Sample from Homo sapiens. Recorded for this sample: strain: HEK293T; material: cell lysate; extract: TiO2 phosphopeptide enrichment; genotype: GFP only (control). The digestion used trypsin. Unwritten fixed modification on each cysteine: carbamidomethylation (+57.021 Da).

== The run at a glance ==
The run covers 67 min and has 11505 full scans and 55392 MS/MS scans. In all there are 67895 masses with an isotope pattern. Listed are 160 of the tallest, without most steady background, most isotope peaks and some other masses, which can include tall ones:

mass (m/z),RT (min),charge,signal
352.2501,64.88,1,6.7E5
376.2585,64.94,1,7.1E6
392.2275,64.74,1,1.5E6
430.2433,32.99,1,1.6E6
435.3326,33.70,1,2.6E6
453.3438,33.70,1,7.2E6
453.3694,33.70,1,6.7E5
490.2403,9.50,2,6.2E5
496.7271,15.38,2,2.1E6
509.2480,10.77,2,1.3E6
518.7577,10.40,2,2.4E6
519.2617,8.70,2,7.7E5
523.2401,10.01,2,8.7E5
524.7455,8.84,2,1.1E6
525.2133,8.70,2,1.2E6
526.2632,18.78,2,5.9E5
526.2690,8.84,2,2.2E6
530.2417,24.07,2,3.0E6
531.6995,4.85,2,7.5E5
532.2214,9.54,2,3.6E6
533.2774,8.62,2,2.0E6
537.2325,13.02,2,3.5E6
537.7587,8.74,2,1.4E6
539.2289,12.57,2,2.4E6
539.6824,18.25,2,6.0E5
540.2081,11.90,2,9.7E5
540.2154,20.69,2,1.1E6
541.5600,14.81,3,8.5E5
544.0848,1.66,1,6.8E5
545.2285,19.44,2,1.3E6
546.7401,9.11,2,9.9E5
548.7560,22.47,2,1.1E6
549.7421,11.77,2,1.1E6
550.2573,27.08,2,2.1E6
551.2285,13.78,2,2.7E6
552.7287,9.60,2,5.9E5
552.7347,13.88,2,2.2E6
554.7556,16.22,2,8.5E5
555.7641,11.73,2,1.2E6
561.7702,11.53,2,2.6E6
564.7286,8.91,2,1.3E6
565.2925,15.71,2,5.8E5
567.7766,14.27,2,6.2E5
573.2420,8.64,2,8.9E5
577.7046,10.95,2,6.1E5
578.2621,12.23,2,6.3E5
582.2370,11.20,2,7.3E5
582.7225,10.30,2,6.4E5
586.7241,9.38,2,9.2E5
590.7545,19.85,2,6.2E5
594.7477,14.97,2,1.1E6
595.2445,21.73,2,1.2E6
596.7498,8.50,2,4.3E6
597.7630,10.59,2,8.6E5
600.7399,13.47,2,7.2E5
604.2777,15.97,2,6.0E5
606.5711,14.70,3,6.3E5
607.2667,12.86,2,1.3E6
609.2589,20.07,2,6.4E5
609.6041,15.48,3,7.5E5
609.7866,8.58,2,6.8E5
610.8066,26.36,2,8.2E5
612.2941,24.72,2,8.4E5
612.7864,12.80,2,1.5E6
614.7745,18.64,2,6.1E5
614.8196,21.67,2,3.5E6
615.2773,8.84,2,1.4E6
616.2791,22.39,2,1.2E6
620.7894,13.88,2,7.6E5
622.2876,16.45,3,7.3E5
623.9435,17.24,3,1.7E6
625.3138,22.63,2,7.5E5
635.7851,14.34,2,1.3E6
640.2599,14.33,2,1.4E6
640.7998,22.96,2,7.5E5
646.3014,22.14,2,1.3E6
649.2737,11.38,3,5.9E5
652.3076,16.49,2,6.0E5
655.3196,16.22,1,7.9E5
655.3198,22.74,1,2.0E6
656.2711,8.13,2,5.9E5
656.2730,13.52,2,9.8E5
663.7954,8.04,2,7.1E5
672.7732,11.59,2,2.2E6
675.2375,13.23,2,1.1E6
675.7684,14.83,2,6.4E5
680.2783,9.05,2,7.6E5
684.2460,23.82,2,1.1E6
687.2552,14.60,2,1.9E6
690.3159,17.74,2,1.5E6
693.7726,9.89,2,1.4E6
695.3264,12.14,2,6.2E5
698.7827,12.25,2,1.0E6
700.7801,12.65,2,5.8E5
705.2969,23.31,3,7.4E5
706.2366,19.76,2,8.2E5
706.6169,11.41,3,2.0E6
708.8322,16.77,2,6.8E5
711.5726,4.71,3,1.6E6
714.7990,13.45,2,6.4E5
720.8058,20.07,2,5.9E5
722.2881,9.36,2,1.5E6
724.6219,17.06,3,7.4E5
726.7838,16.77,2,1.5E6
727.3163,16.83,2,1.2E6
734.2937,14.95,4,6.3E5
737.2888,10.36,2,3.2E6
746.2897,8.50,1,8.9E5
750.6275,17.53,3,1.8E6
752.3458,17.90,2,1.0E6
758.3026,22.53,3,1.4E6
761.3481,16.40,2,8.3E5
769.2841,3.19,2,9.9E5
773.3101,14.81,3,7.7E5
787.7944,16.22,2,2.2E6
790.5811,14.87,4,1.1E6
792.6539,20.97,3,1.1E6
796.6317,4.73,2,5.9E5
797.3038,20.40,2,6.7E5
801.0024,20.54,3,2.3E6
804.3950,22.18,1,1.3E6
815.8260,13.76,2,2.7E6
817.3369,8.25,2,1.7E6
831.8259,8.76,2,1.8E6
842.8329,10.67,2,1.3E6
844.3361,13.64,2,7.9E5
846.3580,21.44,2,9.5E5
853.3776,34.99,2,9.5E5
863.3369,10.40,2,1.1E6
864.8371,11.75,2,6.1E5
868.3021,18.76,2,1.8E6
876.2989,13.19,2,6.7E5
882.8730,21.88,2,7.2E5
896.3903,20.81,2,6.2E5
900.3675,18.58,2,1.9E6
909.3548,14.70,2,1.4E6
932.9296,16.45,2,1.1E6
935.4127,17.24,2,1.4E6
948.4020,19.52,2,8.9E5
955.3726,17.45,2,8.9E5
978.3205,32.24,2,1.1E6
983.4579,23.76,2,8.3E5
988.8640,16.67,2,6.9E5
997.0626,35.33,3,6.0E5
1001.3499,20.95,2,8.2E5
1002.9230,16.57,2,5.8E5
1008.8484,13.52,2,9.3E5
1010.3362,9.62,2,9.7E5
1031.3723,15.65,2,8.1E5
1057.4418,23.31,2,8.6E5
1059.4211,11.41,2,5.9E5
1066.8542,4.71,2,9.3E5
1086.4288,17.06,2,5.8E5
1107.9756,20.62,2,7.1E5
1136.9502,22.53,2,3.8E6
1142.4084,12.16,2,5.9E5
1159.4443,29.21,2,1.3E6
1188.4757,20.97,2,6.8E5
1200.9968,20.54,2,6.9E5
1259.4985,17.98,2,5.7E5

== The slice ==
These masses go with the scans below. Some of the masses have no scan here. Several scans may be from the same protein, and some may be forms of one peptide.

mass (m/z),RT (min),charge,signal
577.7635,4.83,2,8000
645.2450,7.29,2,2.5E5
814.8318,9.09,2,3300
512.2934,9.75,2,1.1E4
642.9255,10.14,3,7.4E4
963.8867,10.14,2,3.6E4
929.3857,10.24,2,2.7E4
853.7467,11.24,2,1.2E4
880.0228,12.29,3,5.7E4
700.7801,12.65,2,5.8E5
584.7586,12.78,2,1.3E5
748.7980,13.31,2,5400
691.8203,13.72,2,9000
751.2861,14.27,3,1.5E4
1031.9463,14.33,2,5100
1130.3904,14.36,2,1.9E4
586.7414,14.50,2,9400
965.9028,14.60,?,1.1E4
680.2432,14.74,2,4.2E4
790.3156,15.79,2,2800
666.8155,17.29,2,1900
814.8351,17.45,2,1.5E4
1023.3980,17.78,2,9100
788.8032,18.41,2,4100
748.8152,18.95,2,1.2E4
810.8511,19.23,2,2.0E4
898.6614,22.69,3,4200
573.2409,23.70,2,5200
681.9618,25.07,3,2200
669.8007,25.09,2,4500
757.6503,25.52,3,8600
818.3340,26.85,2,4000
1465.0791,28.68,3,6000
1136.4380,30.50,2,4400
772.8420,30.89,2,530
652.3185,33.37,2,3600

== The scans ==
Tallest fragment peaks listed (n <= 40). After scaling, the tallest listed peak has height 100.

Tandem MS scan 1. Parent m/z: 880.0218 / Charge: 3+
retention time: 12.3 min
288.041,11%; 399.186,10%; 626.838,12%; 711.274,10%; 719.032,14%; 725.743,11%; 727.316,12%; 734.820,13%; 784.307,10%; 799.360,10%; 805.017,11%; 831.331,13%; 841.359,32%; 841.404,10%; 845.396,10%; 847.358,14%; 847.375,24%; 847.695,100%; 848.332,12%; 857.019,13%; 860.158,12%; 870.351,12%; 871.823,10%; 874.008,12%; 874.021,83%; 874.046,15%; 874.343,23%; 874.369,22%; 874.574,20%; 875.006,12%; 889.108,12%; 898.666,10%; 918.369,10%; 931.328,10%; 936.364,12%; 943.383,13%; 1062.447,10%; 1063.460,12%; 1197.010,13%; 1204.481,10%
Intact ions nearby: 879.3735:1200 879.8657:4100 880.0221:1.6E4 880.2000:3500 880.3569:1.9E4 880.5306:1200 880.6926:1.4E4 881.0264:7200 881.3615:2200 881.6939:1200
Potential peptides:
- ETSVS[+79.9663]KEDTDHEEKAS[+79.9663]NEDVTK | very low, 35%
- ETSVSKEDT[+79.9663]DHEEKAS[+79.9663]NEDVTK | very low, 10%
- ETSVS[+79.9663]KEDTDHEEKASNEDVT[+79.9663]K | very low, 10%
Positional isomers that this scan does not fully resolve.
Annotated peaks (first sequence): parent-H2O+++ (874.021) | parent-NH3+++ (874.343) | parent-H3PO4+++ (847.358) | y8 (943.383) | b14++ (848.332) | b14-H3PO4++ (799.360) | y18-H3PO4++ (1062.447) | b13++ (784.307) | y8-H3PO4 (845.396) | y20++ (1204.481) | b4-H2O (399.186) | b16-H3PO4++ (918.369)

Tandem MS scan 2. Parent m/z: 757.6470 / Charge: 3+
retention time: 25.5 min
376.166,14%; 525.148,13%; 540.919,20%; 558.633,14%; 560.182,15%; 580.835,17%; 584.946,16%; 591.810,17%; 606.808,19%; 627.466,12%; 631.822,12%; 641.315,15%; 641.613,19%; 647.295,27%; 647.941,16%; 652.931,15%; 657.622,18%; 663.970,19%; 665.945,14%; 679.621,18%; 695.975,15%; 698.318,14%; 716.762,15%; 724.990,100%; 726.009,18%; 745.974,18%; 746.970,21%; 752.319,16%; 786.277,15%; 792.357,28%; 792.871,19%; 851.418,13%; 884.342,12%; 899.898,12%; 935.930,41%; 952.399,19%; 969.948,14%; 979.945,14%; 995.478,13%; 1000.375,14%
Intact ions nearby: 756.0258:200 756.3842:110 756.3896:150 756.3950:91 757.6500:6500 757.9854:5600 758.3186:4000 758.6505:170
Potential peptides:
- SFS[+79.9663]ASQSTDREGAS[+79.9663]PVTEVR | low, 45%
- S[+79.9663]FSASQSTDREGAS[+79.9663]PVTEVR | very low, 35%
- SFSAS[+79.9663]QSTDREGAS[+79.9663]PVTEVR | very low, 5%
Positional isomers that this scan does not fully resolve.
Annotated peaks (first sequence): parent-H3PO4+++ (724.990) | y14++ (792.357) | y18+++ (679.621) | y11-H3PO4++ (591.810) | b14++ (786.277) | b5 (560.182) | y12++ (698.318) | y18-H3PO4++ (969.948) | b16++ (884.342) | y16++ (899.898)

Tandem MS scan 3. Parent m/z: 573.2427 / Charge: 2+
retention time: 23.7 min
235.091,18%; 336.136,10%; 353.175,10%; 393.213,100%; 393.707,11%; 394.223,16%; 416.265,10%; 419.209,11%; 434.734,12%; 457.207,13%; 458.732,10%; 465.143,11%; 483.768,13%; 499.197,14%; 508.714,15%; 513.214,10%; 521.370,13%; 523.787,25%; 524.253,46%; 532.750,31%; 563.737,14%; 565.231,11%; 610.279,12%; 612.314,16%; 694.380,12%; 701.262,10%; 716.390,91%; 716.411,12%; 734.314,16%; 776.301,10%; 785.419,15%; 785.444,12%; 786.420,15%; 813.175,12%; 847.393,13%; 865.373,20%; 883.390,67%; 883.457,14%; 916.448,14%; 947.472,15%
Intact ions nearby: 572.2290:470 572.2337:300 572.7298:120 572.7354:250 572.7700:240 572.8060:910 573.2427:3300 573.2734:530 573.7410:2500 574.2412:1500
Potential peptides:
- MMS[+79.9663]PTGSNLK | high, 90%
Annotated peaks: y8-H3PO4++ (393.213) | y7 (716.390) | y8 (883.390) | parent-H3PO4++ (524.253) | y8-H2O (865.373) | a2 (235.091) | y8-H3PO4 (785.419) | y8-H3PO4 13C (786.420) | y9-NH3++ (499.197) | y9-H3PO4 (916.448) | internal PTGSN (457.207) | y9-H3PO4++ (458.732)

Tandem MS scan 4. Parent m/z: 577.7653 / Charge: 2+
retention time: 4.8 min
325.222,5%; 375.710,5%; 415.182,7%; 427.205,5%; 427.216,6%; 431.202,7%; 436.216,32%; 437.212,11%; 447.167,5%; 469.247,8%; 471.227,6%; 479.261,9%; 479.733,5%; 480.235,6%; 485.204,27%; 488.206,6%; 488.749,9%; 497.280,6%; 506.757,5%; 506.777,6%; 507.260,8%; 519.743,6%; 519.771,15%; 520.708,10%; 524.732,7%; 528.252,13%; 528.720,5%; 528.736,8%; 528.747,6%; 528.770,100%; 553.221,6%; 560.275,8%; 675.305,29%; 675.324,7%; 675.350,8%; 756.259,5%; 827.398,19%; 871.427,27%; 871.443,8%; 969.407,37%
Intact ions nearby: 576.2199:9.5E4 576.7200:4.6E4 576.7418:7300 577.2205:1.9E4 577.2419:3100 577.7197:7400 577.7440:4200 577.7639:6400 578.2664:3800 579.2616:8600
Potential peptides:
- GKPVDS[+79.9663]QTSR | low, 45%
- GKPVDSQTS[+79.9663]R | very low, 30%
- GKPVDSQT[+79.9663]SR | very low, 15%
Positional isomers that this scan does not fully resolve.
Annotated peaks (first sequence): parent-H3PO4++ (528.770) | y8 (969.407) | y8-H3PO4++ (436.216) | y6-H3PO4 (675.305) | y8-H3PO4 (871.427) | y8++ (485.204) | b5-H2O (479.261) | y5-H3PO4 (560.275) | b5 (497.280) | y6-NH3 (756.259) | internal KPV (325.222)

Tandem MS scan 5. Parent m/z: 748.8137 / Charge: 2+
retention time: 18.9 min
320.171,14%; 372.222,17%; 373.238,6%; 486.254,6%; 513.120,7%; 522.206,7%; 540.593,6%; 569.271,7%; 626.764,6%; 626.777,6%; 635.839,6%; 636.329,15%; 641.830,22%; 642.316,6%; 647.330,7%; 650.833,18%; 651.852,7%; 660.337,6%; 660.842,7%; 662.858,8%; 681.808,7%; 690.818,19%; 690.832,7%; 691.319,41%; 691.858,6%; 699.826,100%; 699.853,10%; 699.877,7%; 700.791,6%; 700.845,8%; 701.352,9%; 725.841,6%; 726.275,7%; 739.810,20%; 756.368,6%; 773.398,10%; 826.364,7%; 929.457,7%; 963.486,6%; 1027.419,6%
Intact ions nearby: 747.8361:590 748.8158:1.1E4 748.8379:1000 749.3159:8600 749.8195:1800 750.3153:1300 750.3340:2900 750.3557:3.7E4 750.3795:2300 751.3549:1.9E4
Potential peptides:
- RYPS[+79.9663]SISSS[+79.9663]PQK | very low, 35%
- RYPSS[+79.9663]ISSS[+79.9663]PQK | very low, 25%
- RYPSSIS[+79.9663]SS[+79.9663]PQK | very low, 15%
- RYPSSISS[+79.9663]S[+79.9663]PQK | very low, 5%
Positional isomers that this scan does not fully resolve.
Annotated peaks (first sequence): parent-H3PO4++ (699.826) | parent-H2O++ (739.810) | y3 (372.222) | b2 (320.171) | b7-H3PO4 (773.398) | y7 (826.364) | y4-NH3 (522.206) | b11-H3PO4++ (626.777) | b4-H3PO4 (486.254) | b9-H3PO4 (1027.419)

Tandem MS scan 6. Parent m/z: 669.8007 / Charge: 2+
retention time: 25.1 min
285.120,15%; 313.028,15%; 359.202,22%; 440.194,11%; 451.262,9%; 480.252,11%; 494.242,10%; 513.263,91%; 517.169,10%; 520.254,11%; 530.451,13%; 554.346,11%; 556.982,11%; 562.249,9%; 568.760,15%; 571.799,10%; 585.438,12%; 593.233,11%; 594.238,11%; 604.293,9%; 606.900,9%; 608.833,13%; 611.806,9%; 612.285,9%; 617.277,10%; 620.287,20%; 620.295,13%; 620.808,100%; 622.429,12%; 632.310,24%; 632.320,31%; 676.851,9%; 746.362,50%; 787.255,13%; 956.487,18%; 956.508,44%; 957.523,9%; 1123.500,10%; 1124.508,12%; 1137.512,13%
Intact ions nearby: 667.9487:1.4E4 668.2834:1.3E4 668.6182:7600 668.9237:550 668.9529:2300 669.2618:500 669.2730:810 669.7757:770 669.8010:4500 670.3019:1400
Potential peptides:
- SQS[+79.9663]PINCIRPS | very high, 99%
Annotated peaks: parent-H3PO4++ (620.808) | y9-H3PO4++ (513.263) | y6 (746.362) | y8 (956.508) | y5 (632.320) | y3 (359.202) | b3-H3PO4 (285.120) | y9 13C (1124.508) | b5 (593.233) | y9 (1123.500) | b10++ (617.277) | y9++ (562.249)

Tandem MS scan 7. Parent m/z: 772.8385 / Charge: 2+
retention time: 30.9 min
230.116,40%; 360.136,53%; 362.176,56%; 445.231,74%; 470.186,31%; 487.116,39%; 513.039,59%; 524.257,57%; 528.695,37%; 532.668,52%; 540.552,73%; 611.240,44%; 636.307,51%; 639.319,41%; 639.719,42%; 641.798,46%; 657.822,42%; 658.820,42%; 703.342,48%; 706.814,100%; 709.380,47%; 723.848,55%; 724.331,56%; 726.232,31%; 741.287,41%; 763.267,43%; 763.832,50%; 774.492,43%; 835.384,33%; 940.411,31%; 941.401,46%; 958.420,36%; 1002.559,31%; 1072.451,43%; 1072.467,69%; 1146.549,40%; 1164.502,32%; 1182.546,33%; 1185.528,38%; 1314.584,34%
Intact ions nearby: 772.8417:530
Potential peptides:
- ETEISLKDS[+79.9663]TLDN | low, 55%
- ETEIS[+79.9663]LKDSTLDN | very low, 25%
- ETEISLKDST[+79.9663]LDN | very low, 15%
Positional isomers that this scan does not fully resolve.
Annotated peaks (first sequence): b12++ (706.814) | parent-H3PO4++ (723.848) | b3 (360.136) | parent-H2O++ (763.832) | y9 (1072.451) | b12-H3PO4++ (657.822) | y10 (1185.528) | y11 (1314.584) | y6-H2O (726.232)

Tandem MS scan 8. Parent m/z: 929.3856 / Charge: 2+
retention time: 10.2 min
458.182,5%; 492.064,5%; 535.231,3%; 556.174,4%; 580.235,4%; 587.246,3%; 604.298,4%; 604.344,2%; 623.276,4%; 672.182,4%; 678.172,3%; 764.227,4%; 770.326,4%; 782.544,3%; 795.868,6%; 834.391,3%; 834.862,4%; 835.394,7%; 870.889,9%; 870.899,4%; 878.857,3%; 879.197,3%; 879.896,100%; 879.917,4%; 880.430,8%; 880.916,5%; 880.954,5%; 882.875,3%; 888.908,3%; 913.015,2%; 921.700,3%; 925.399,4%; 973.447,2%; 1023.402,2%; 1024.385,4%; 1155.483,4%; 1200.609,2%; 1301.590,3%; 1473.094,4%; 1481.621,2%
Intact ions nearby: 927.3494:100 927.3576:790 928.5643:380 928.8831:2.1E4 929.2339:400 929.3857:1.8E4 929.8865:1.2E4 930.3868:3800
Potential peptides:
- TS[+79.9663]GETTQTHTEPTGDSK with an M+1 precursor | very low, 20%
- T[+79.9663]SGETTQTHTEPTGDSK with an M+1 precursor | very low, 15%
- TSGET[+79.9663]TQTHTEPTGDSK with an M+1 precursor | very low, 10%
Positional isomers that this scan does not fully resolve.
Annotated peaks (first sequence): parent-H3PO4++ (879.896) | y8 13C (835.394) | b5-H3PO4 (458.182) | y6 (604.298) | b11-H3PO4 (1155.483) | b5 (556.174) | b9-H3PO4 (925.399) | y12 (1301.590) | y8 (834.391)

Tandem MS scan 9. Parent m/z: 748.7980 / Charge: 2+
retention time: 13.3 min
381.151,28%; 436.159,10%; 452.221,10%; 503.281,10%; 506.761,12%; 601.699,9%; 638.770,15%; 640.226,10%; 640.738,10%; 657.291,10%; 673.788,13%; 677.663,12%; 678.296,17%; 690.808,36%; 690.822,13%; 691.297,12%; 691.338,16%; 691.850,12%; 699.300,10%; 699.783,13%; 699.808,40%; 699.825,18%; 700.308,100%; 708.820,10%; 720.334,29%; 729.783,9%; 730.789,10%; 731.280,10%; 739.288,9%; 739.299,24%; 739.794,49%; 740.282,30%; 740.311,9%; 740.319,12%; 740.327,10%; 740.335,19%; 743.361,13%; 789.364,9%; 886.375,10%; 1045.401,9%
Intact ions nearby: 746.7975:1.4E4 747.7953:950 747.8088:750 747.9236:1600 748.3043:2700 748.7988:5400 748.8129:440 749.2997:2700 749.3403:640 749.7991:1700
Potential peptides:
- NHEAGTS[+79.9663]GCGIDAK | moderate, 75%
- NHEAGT[+79.9663]SGCGIDAK | very low, 15%
Positional isomers that this scan does not fully resolve.
Annotated peaks (first sequence): parent-H2O++ (739.794) | parent-H3PO4++ (699.808) | parent-NH3++ (740.282) | y7 (720.334) | b3 (381.151) | b12++ (640.226) | y5 (503.281) | y10 (1045.401)

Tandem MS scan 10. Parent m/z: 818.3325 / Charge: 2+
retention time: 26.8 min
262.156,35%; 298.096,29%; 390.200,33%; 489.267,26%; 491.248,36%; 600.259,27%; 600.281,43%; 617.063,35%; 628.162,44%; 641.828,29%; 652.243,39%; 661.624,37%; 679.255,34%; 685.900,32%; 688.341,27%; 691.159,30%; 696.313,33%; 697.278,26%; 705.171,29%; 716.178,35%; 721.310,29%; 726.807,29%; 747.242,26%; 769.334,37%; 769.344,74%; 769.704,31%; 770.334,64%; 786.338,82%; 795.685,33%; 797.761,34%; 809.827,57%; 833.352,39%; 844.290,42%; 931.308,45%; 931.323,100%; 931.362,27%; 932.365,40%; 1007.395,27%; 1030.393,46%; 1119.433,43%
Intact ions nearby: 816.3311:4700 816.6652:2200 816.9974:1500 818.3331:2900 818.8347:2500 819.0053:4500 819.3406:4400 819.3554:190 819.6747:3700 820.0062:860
Potential peptides:
- FLEESVSM[+15.9949]S[+79.9663]PEER | high, 90%
Annotated peaks: y7 (931.323) | parent-CH4SO++ (786.338) | parent-H3PO4++ (769.344) | parent-NH3++ (809.827) | y8 (1030.393) | y6 (844.290) | y7-H3PO4 (833.352) | y5-H2O (679.255) | b3 (390.200)

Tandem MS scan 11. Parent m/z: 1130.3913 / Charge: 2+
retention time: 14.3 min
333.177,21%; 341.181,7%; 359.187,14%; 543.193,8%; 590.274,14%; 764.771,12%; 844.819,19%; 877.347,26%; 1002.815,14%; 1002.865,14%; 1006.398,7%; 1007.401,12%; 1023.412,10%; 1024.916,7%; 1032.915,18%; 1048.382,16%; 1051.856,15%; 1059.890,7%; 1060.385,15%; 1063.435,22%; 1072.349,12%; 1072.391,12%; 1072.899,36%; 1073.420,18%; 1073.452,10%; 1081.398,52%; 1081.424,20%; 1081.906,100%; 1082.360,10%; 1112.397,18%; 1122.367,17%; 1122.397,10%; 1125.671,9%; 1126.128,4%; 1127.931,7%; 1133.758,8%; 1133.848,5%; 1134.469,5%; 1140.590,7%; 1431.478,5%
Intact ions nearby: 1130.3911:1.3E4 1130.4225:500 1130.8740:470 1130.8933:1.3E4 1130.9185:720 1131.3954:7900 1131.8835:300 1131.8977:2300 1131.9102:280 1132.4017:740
Potential peptides:
- TGVTSTS[+79.9663]DS[+79.9663]EEEGDDQEGEK | very low, 25%
- TGVTS[+79.9663]TSDS[+79.9663]EEEGDDQEGEK | very low, 25%
- TGVTST[+79.9663]SDS[+79.9663]EEEGDDQEGEK | very low, 20%
- TGVT[+79.9663]STSDS[+79.9663]EEEGDDQEGEK | very low, 5%
Positional isomers that this scan does not fully resolve.
Annotated peaks (first sequence): parent-H3PO4++ 13C (1081.906) | parent-H3PO4++ (1081.398) | y8 (877.347) | y3 (333.177) | b4 (359.187) | y5 (590.274) | b4-H2O (341.181) | y9 (1006.398) | y12 (1431.478)

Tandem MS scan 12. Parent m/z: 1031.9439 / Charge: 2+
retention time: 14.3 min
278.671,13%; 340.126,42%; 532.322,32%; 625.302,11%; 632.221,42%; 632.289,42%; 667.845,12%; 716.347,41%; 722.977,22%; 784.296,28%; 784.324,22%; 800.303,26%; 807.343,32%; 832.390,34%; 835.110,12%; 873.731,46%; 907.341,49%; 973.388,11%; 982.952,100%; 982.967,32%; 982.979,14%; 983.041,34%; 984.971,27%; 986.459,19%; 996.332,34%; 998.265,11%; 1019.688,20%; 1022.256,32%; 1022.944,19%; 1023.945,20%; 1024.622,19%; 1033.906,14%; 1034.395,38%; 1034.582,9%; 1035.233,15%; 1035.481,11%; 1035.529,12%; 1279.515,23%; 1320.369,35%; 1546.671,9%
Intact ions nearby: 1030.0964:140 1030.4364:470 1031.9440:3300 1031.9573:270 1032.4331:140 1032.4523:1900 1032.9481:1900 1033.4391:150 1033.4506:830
Potential peptides:
- GSQEDDPAATQRPPS[+79.9663]NGGAK | low, 50%
- GSQEDDPAAT[+79.9663]QRPPSNGGAK | very low, 5%
Positional isomers that this scan does not fully resolve.
Annotated peaks (first sequence): parent-H3PO4++ (982.952) | b6 (632.221) | y12++ (632.289) | y14++ (716.347) | y8 (807.343) | b8 (800.303) | parent-H2O++ (1022.944) | y15 (1546.671)

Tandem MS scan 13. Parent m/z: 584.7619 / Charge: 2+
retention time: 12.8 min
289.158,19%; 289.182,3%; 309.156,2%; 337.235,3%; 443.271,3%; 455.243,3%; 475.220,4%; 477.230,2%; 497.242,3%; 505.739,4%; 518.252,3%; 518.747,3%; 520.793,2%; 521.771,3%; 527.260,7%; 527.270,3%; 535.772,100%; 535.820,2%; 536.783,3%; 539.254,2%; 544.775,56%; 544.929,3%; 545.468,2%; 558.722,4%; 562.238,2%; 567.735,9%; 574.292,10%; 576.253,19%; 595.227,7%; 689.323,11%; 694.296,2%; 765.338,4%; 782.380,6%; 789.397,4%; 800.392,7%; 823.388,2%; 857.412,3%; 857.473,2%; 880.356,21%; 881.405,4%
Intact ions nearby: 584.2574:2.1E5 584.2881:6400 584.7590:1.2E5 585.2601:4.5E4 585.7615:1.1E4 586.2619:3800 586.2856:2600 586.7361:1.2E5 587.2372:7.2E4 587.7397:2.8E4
Potential peptides:
- GRS[+79.9663]VDVADNR | very high, 99%
Annotated peaks: parent-H3PO4++ (535.772) | b8 (880.356) | parent-NH3++ (576.253) | y2 (289.158) | y6 (689.323) | y5 (574.292) | b5 (595.227) | b8-H3PO4 (782.380) | y4 (475.220) | b7 (765.338) | b5-H3PO4 (497.242) | y8-H3PO4 (857.412) | b6 (694.296)

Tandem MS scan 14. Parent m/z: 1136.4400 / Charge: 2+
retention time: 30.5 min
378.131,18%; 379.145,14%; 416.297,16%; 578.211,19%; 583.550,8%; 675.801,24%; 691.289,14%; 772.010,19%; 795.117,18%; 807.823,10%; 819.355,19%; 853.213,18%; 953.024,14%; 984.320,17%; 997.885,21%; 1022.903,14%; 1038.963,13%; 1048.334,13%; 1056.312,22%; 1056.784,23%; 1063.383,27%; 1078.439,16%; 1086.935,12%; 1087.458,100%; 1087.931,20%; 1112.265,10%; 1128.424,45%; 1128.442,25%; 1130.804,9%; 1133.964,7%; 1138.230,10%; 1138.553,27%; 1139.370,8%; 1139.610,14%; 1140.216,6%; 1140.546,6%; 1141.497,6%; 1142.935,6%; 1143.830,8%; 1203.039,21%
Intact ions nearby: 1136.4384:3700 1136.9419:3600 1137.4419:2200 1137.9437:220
Potential peptides:
- DFDIAEQNESS[+79.9663]DEES[+79.9663]LRK | low, 45%
- DFDIAEQNES[+79.9663]SDEES[+79.9663]LRK | very low, 30%
- DFDIAEQNES[+79.9663]S[+79.9663]DEESLRK | very low, 15%
Positional isomers that this scan does not fully resolve.
Annotated peaks (first sequence): parent-H3PO4++ (1087.458) | b17++ (1063.383) | b7 (819.355) | b3 (378.131) | y3 (416.297) | b6 (691.289)

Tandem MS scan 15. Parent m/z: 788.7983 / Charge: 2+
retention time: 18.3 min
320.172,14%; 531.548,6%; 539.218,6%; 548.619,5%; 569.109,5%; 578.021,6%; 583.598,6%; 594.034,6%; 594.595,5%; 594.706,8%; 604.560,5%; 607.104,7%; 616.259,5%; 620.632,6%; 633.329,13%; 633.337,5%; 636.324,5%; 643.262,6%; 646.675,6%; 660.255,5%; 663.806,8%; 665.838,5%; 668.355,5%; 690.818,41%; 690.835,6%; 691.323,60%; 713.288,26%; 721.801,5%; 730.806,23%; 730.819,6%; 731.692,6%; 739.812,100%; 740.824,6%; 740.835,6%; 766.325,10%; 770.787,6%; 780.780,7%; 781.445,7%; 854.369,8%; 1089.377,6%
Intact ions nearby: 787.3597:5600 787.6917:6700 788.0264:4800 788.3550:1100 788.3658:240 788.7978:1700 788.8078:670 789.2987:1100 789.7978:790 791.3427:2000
Potential peptides: no confident match

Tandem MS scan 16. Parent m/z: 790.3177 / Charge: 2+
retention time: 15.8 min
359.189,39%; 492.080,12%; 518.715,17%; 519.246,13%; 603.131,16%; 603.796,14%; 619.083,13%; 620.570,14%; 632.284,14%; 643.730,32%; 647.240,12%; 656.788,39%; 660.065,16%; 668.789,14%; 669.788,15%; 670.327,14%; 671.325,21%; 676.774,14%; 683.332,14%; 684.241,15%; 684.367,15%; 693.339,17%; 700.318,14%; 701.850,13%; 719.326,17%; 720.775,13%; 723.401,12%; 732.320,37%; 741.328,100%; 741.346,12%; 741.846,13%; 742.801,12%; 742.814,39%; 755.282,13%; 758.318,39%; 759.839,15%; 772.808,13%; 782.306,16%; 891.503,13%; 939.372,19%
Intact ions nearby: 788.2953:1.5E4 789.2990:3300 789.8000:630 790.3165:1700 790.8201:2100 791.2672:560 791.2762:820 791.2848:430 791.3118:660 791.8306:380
Potential peptides:
- S[+79.9663]GM[+15.9949]NSPLRTT[+79.9663]PDK | very low, 30%
- SGM[+15.9949]NS[+79.9663]PLRTT[+79.9663]PDK | very low, 15%
- S[+79.9663]GM[+15.9949]NS[+79.9663]PLRTTPDK | very low, 5%
Positional isomers that this scan does not fully resolve.
Annotated peaks (first sequence): parent-H3PO4++ (741.328) | y3 (359.189) | parent-CH4SO++ (758.318) | b8 (939.372) | y11-NH3++ (669.788)

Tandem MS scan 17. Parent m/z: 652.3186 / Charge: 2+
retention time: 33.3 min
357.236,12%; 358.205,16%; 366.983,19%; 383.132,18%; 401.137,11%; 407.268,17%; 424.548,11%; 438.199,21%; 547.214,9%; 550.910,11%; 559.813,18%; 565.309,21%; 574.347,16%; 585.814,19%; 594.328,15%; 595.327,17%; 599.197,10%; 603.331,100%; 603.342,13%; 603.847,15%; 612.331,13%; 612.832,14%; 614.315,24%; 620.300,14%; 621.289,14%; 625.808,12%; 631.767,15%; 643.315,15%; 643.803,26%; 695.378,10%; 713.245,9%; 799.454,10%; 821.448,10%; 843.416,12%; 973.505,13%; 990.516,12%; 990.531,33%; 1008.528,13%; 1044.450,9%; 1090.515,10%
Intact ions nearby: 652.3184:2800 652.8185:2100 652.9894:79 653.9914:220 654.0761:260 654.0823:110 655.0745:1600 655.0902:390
Potential peptides:
- S[+79.9663]KSTDNLAFLK | moderate, 65%
- SKS[+79.9663]TDNLAFLK | very low, 25%
- SKST[+79.9663]DNLAFLK | very low, 10%
Positional isomers that this scan does not fully resolve.
Annotated peaks (first sequence): parent-H3PO4++ (603.331) | y9-H2O (990.531) | parent-NH3++ (643.803) | y10-H2O++ (559.813) | b3 (383.132) | y3 (407.268) | parent-H2O++ (643.315) | y9 (1008.528) | b5 (599.197) | b6 (713.245) | b9 (1044.450)

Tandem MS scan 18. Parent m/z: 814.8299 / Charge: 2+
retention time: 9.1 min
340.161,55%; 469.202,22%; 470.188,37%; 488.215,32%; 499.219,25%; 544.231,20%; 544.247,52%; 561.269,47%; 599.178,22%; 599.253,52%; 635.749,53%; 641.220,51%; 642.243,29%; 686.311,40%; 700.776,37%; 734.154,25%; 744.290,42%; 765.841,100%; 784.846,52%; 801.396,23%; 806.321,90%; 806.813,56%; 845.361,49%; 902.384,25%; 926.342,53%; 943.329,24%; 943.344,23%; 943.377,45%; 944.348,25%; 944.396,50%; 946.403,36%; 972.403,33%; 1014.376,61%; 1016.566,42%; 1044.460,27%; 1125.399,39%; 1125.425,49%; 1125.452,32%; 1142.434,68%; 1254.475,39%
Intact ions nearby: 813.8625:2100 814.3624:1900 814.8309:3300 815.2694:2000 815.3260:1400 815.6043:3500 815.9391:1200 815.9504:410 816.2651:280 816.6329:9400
Potential peptides:
- AASEQQADTSGGDS[+79.9663]PK | low, 50%
- AASEQQADTS[+79.9663]GGDSPK | very low, 35%
Positional isomers that this scan does not fully resolve.
Annotated peaks (first sequence): parent-H3PO4++ (765.841) | y11 (1142.434) | y10 (1014.376) | y12++ (635.749) | y9-H3PO4 (845.361) | b7 (686.311) | y11-NH3 (1125.399) | b5-NH3 (470.188) | y11-H3PO4 (1044.460) | b9 (902.384) | y9 13C (944.348) | y9 (943.344) | b5-H2O (469.202)

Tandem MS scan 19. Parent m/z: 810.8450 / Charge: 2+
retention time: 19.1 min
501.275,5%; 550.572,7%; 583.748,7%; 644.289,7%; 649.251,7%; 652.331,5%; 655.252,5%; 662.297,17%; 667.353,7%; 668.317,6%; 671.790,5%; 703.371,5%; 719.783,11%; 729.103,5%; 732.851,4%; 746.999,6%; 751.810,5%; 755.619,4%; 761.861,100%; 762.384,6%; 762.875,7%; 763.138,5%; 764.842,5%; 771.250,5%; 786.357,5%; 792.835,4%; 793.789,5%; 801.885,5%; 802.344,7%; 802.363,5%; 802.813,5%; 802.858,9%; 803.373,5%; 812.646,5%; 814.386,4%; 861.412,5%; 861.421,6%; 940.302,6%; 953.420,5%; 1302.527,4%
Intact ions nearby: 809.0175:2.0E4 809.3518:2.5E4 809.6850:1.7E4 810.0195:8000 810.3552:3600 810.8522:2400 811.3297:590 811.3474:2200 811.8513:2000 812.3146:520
Potential peptides:
- ASSRVS[+79.9663]GSFPEDSSK | very low, 35%
- ASS[+79.9663]RVSGSFPEDSSK | very low, 10%
- AS[+79.9663]SRVSGSFPEDSSK | very low, 10%
- ASSRVSGS[+79.9663]FPEDSSK | very low, 5%
Positional isomers that this scan does not fully resolve.
Annotated peaks (first sequence): parent-H3PO4++ (761.861) | y6 (662.297) | y6-H2O (644.289) | parent-NH3++ (802.344) | b9-H3PO4 (861.421) | y9 (953.420) | b5 (501.275)

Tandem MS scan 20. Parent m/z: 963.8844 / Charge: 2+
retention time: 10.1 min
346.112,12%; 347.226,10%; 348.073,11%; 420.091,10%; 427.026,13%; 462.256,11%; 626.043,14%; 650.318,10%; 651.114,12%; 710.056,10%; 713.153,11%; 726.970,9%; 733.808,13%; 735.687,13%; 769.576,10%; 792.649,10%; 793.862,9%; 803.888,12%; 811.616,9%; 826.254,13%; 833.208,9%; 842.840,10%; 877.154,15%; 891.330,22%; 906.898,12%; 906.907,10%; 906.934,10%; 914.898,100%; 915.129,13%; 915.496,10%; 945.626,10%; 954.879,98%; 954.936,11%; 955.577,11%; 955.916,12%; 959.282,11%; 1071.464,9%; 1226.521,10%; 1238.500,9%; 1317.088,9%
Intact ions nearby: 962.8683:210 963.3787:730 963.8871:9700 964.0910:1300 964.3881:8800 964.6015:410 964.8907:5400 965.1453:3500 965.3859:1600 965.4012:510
Potential peptides:
- EDTDHEEKAS[+79.9663]NEDVTK | high, 90%
Annotated peaks: parent-H3PO4++ (914.898) | parent-H2O++ (954.879) | y12++ (733.808) | y4 (462.256) | y3 (347.226) | b11-H3PO4 (1238.500) | y9 (1071.464)

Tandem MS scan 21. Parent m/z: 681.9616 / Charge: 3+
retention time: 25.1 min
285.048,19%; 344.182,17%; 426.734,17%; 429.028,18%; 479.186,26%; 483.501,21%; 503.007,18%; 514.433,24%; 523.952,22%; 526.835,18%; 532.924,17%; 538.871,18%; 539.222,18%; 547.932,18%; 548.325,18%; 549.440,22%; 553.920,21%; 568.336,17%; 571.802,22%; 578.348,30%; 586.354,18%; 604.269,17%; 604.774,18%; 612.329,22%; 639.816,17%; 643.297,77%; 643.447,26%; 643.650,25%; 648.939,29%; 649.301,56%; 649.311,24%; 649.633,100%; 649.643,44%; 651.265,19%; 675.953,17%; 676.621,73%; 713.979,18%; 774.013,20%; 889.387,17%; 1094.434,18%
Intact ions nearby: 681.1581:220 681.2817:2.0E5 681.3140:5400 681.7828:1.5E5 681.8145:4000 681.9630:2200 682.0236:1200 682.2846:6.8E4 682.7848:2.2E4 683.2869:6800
Potential peptides:
- EHGQESLSDELQET[+79.9663]HPK | very low, 30%
- EHGQESLS[+79.9663]DELQETHPK | very low, 25%
Positional isomers that this scan does not fully resolve.
Annotated peaks (first sequence): parent-H3PO4+++ 13C (649.633) | parent-H3PO4+++ (649.301) | b10-H2O (1094.434) | b11-H2O++ 13C (604.774) | y15++ (889.387) | y11-H3PO4++ (639.816) | parent-H2O+++ (675.953) | b11-H2O++ (604.269)

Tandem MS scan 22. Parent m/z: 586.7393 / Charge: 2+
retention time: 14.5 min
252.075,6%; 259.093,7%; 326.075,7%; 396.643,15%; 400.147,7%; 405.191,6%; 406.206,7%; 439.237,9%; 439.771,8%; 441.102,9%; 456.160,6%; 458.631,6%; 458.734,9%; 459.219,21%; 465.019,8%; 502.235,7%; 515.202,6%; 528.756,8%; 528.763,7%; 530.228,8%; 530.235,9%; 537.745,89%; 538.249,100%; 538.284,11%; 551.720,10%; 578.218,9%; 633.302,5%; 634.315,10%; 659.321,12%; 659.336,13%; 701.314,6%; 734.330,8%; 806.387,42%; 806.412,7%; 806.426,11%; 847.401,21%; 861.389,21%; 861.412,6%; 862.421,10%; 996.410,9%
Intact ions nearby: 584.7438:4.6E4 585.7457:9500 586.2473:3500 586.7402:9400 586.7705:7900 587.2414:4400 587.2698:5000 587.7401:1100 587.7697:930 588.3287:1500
Potential peptides:
- AS[+79.9663]SDVEVEEK | very low, 35%
- ASS[+79.9663]DVEVEEK | very low, 25%
Positional isomers that this scan does not fully resolve.
Annotated peaks (first sequence): parent-H3PO4++ 13C (538.249) | parent-H3PO4++ (537.745) | y7 (847.401) | b4 (441.102) | parent-NH3++ (578.218) | y9-H3PO4++ (502.235) | b3 (326.075) | y3 (405.191) | y5 (633.302)

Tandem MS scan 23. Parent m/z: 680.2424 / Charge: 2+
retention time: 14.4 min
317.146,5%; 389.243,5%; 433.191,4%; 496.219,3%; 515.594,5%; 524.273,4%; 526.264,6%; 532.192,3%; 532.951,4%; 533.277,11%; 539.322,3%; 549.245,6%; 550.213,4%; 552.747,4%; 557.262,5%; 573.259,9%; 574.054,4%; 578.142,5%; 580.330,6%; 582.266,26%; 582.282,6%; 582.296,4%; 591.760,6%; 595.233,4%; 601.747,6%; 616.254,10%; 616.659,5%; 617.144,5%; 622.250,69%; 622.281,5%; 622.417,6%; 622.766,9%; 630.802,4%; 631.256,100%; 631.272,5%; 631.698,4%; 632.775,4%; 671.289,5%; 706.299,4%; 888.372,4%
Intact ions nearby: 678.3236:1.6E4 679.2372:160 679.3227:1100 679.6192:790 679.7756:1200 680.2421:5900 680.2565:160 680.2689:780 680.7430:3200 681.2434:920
Potential peptides: none found

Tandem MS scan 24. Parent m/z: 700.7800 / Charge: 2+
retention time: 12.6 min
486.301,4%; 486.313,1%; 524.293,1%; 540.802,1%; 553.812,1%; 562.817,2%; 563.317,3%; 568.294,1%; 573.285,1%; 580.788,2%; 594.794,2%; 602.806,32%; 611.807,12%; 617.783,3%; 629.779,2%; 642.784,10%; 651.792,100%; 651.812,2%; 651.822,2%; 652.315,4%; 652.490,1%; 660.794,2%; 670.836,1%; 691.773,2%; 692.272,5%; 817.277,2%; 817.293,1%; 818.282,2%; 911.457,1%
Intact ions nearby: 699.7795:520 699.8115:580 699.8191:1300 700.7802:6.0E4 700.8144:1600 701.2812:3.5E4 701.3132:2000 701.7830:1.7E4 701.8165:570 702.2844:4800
Potential peptides:
- S[+79.9663]RS[+79.9663]RTS[+79.9663]PITR | very low, 30%
- S[+79.9663]RSRT[+79.9663]S[+79.9663]PITR | very low, 20%
- SRS[+79.9663]RT[+79.9663]S[+79.9663]PITR | very low, 5%
Positional isomers that this scan does not fully resolve.
Annotated peaks (first sequence): parent-H3PO4++ (651.792) | parent-NH3++ (692.272) | y4 (486.301) | parent-H2O++ (691.773) | b6-H3PO4 (817.277) | y9-H3PO4++ (568.294)

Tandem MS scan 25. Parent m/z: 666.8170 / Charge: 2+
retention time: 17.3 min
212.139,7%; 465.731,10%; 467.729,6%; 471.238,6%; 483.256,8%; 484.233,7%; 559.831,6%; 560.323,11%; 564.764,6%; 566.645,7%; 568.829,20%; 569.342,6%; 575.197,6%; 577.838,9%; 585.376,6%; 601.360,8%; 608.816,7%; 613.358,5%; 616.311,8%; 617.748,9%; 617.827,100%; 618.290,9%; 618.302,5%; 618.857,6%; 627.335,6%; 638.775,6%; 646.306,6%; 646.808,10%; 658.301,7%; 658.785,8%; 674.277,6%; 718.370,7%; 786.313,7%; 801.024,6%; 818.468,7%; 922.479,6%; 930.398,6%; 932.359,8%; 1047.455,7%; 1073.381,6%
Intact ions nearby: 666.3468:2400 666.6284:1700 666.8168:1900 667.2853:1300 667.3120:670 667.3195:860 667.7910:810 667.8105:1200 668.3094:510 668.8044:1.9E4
Potential peptides:
- S[+79.9663]RSRT[+79.9663]PLISR | very low, 20%
- SRS[+79.9663]RT[+79.9663]PLISR | very low, 15%
- S[+79.9663]RS[+79.9663]RTPLISR | very low, 10%
Positional isomers that this scan does not fully resolve.
Annotated peaks (first sequence): parent-H3PO4++ (617.827) | parent-NH3++ (658.301) | y7 (922.479) | y5 (585.376)

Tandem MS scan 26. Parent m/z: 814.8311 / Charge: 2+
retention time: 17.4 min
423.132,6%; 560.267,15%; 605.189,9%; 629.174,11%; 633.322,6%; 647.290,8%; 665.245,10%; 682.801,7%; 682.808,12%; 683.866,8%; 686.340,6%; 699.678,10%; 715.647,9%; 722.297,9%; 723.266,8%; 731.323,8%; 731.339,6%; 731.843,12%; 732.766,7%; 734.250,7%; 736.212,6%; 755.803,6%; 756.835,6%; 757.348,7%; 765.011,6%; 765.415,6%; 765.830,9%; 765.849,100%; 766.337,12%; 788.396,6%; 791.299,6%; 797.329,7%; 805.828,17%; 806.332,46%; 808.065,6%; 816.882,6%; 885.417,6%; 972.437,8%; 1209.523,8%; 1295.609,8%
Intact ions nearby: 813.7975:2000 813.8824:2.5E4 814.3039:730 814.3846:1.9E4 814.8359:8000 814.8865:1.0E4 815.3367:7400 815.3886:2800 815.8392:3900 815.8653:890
Potential peptides:
- AASEQQADT[+79.9663]SGGDSPK | very low, 30%
- AAS[+79.9663]EQQADTSGGDSPK | very low, 15%
- AASEQQADTS[+79.9663]GGDSPK | very low, 15%
Positional isomers that this scan does not fully resolve.
Annotated peaks (first sequence): parent-H2O++ (805.828) | y6 (560.267) | parent-H3PO4++ 13C (766.337) | parent-H3PO4++ (765.830) | y7 (647.290)

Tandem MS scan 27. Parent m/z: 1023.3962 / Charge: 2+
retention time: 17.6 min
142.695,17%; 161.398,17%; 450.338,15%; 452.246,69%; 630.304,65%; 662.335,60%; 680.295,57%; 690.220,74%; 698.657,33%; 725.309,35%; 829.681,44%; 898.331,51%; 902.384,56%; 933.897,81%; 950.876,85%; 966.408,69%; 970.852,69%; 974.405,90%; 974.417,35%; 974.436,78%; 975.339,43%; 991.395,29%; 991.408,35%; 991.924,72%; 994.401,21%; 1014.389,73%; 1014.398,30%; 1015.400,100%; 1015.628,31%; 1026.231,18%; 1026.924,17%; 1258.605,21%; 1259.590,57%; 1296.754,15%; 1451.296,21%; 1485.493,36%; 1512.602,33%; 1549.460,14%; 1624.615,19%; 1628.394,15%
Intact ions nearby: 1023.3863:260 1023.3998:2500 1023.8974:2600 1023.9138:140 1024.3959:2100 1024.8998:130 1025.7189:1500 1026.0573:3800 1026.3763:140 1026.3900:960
Potential peptides:
- M[+15.9949]PCESS[+79.9663]PPESADTPTSTR | very low, 35%
- M[+15.9949]PCES[+79.9663]SPPESADTPTSTR | very low, 15%
Positional isomers that this scan does not fully resolve.
Annotated peaks (first sequence): parent-H3PO4++ (974.405) | b6-H3PO4 (690.220) | parent-H2O++ (1014.389) | y6 (662.335) | b13 (1485.493) | y14 (1512.602) | parent-CH4SO++ (991.395) | y12 (1258.605) | y15-NH3 (1624.615)

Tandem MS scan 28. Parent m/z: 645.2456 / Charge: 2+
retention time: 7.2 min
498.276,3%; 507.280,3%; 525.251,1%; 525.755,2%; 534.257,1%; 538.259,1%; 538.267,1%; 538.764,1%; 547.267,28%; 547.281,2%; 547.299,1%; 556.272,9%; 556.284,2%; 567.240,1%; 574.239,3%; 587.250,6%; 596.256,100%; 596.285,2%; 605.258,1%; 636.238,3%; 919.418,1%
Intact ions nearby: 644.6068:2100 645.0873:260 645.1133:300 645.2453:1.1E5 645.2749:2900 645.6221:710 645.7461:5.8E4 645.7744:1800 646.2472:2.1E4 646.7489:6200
Potential peptides: unassigned

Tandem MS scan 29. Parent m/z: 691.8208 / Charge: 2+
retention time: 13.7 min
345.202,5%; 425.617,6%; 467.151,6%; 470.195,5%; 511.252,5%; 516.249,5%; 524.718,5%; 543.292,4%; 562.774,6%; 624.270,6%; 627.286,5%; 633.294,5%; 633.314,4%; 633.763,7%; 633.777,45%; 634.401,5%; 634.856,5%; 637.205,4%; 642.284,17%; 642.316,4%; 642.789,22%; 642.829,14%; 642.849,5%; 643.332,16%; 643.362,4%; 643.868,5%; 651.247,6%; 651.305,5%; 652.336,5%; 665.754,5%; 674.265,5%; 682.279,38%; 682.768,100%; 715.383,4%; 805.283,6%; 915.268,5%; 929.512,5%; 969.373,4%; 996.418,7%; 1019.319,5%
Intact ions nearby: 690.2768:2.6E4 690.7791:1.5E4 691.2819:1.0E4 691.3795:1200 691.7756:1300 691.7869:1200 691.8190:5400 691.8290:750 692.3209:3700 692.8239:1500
Potential peptides:
- GRDVES[+79.9663]VQTPSK | low, 40%
- GRDVESVQT[+79.9663]PSK | very low, 10%
- GRDVESVQTPS[+79.9663]K | very low, 5%
Positional isomers that this scan does not fully resolve.
Annotated peaks (first sequence): parent-H3PO4++ 13C (643.332) | parent-H3PO4++ (642.829)

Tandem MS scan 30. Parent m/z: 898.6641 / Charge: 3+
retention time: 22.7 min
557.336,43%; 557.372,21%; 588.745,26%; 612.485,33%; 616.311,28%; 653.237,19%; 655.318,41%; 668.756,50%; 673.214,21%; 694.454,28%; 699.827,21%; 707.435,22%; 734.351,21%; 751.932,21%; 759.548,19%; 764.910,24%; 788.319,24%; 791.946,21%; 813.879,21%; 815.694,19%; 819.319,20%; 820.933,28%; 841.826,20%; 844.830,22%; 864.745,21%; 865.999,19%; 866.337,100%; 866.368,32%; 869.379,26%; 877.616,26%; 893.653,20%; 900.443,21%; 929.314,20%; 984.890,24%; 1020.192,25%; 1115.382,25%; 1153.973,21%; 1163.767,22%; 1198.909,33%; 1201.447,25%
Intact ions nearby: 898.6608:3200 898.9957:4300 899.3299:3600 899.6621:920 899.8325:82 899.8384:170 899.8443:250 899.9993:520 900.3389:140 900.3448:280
Potential peptides:
- APETDDSFSDVDCHS[+79.9663]NQEDTGCK | very low, 30%
- APETDDSFSDVDCHSNQEDT[+79.9663]GCK | very low, 20%
- APETDDS[+79.9663]FSDVDCHSNQEDTGCK | very low, 5%
Positional isomers that this scan does not fully resolve.
Annotated peaks (first sequence): y20++ (1198.909) | b19++ (1115.382) | y7-H2O (819.319) | b16++ (929.314) | parent-H3PO4+++ (865.999)

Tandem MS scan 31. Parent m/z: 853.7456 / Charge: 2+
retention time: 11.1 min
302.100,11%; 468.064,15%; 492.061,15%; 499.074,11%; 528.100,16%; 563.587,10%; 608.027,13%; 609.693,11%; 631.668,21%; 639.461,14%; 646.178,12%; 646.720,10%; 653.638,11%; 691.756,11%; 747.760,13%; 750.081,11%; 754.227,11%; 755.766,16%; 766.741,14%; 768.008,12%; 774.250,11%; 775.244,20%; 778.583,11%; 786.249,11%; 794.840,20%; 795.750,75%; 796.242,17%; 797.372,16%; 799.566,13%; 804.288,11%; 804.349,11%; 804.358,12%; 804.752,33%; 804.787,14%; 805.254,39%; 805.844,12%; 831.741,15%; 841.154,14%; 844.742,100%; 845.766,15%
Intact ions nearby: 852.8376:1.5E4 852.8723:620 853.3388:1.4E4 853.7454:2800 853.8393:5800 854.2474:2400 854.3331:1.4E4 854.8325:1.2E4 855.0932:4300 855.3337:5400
Potential peptides: unassigned

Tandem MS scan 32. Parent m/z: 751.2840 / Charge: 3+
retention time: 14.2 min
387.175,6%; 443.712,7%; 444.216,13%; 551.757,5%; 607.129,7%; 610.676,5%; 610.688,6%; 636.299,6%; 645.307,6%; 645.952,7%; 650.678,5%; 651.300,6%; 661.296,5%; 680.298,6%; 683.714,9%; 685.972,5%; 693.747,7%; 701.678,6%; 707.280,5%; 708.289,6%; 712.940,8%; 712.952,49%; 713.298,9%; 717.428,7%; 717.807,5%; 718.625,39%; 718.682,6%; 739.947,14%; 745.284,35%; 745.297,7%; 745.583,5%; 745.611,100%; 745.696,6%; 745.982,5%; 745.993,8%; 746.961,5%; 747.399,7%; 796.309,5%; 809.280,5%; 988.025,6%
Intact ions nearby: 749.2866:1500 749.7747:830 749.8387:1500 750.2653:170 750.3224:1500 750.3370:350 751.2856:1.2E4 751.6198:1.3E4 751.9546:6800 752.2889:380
Potential peptides:
- QRGS[+79.9663]ETDT[+79.9663]DSEIHESASDK | very low, 15%
- QRGS[+79.9663]ET[+79.9663]DTDSEIHESASDK | very low, 15%
- QRGSET[+79.9663]DT[+79.9663]DSEIHESASDK | very low, 10%
- QRGS[+79.9663]ETDTDS[+79.9663]EIHESASDK | very low, 5%
Positional isomers that this scan does not fully resolve.
Annotated peaks (first sequence): parent-NH3+++ (745.611) | parent-H3PO4+++ (718.625) | parent-H2O+++ (745.284) | b11++ (683.714) | y8++ (443.712) | y13-H3PO4++ (708.289) | y7++ (387.175) | y10++ (551.757) | b10-NH3++ (610.676)

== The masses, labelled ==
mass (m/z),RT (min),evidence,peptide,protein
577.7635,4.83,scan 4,GKPVDS[+79.9663]QTSR (site uncertain),HBS1L
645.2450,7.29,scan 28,unknown,-
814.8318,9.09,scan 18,AASEQQADTSGGDS[+79.9663]PK (site uncertain),FOXK1
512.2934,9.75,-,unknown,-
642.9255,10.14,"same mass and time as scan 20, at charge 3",EDTDHEEKAS[+79.9663]NEDVTK,PSIP1
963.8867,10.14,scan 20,EDTDHEEKAS[+79.9663]NEDVTK,PSIP1
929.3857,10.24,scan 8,TS[+79.9663]GETTQTHTEPTGDSK with an M+1 precursor (only a guess),"MKI67, if the peptide is right"
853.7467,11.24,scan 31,unknown,-
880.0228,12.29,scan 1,ETSVS[+79.9663]KEDTDHEEKAS[+79.9663]NEDVTK (only a guess),"PSIP1, if the peptide is right"
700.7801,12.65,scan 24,S[+79.9663]RS[+79.9663]RTS[+79.9663]PITR (only a guess),"SRRM2, if the peptide is right"
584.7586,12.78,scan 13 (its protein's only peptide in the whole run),GRS[+79.9663]VDVADNR,ASB3 (rests on one peptide)
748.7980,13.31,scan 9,NHEAGTS[+79.9663]GCGIDAK (site uncertain),CEP170
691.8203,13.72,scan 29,GRDVES[+79.9663]VQTPSK (only a guess),"MKI67, if the peptide is right"
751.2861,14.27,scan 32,QRGS[+79.9663]ETDT[+79.9663]DSEIHESASDK (only a guess),"PRRC2C, if the peptide is right"
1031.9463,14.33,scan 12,GSQEDDPAATQRPPS[+79.9663]NGGAK (uncertain),"TCF20, if the peptide is right"
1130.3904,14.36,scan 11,TGVTSTS[+79.9663]DS[+79.9663]EEEGDDQEGEK (only a guess),"PSIP1, if the peptide is right"
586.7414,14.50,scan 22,AS[+79.9663]SDVEVEEK (only a guess),"PSIP1, if the peptide is right"
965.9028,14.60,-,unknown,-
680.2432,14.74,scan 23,unknown,-
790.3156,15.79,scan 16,S[+79.9663]GM[+15.9949]NSPLRTT[+79.9663]PDK (only a guess),"ZNF148, if the peptide is right"
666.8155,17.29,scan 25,S[+79.9663]RSRT[+79.9663]PLISR (only a guess),"SRRM2, if the peptide is right"
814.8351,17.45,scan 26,AASEQQADT[+79.9663]SGGDSPK (only a guess),"FOXK1, if the peptide is right"
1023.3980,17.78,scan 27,M[+15.9949]PCESS[+79.9663]PPESADTPTSTR (only a guess),"MKI67, if the peptide is right"
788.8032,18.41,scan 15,unknown,-
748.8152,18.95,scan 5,RYPS[+79.9663]SISSS[+79.9663]PQK (site uncertain),UBAP2L
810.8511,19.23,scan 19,ASSRVS[+79.9663]GSFPEDSSK (only a guess),"STX7, if the peptide is right"
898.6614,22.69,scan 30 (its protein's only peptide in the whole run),APETDDSFSDVDCHS[+79.9663]NQEDTGCK (only a guess),"PMS2CL, if the peptide is right (rests on one peptide)"
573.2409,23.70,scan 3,MMS[+79.9663]PTGSNLK,ZFYVE16
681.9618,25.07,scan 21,EHGQESLSDELQET[+79.9663]HPK (only a guess),"ZNF691, if the peptide is right"
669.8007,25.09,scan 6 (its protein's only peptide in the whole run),SQS[+79.9663]PINCIRPS,PABIR1 (rests on one peptide)
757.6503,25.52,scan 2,SFS[+79.9663]ASQSTDREGAS[+79.9663]PVTEVR (site uncertain),ZBTB21
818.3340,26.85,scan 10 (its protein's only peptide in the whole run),FLEESVSM[+15.9949]S[+79.9663]PEER,UCHL3 (rests on one peptide)
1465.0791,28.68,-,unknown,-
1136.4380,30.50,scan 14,DFDIAEQNESS[+79.9663]DEES[+79.9663]LRK (site uncertain),DNAJC1
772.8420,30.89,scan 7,ETEISLKDS[+79.9663]TLDN (site uncertain),PSIP1
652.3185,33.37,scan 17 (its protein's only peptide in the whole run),S[+79.9663]KSTDNLAFLK (site uncertain),SPATA13 (rests on one peptide)

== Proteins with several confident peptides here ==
- Scans 7 and 20: 2 peptides of PC4 and SFRS1-interacting protein (PSIP1, O75475). These scans cover residues 120-135 and 518-530 of its 530 residues. Scans 1, 11 and 22 may belong here too.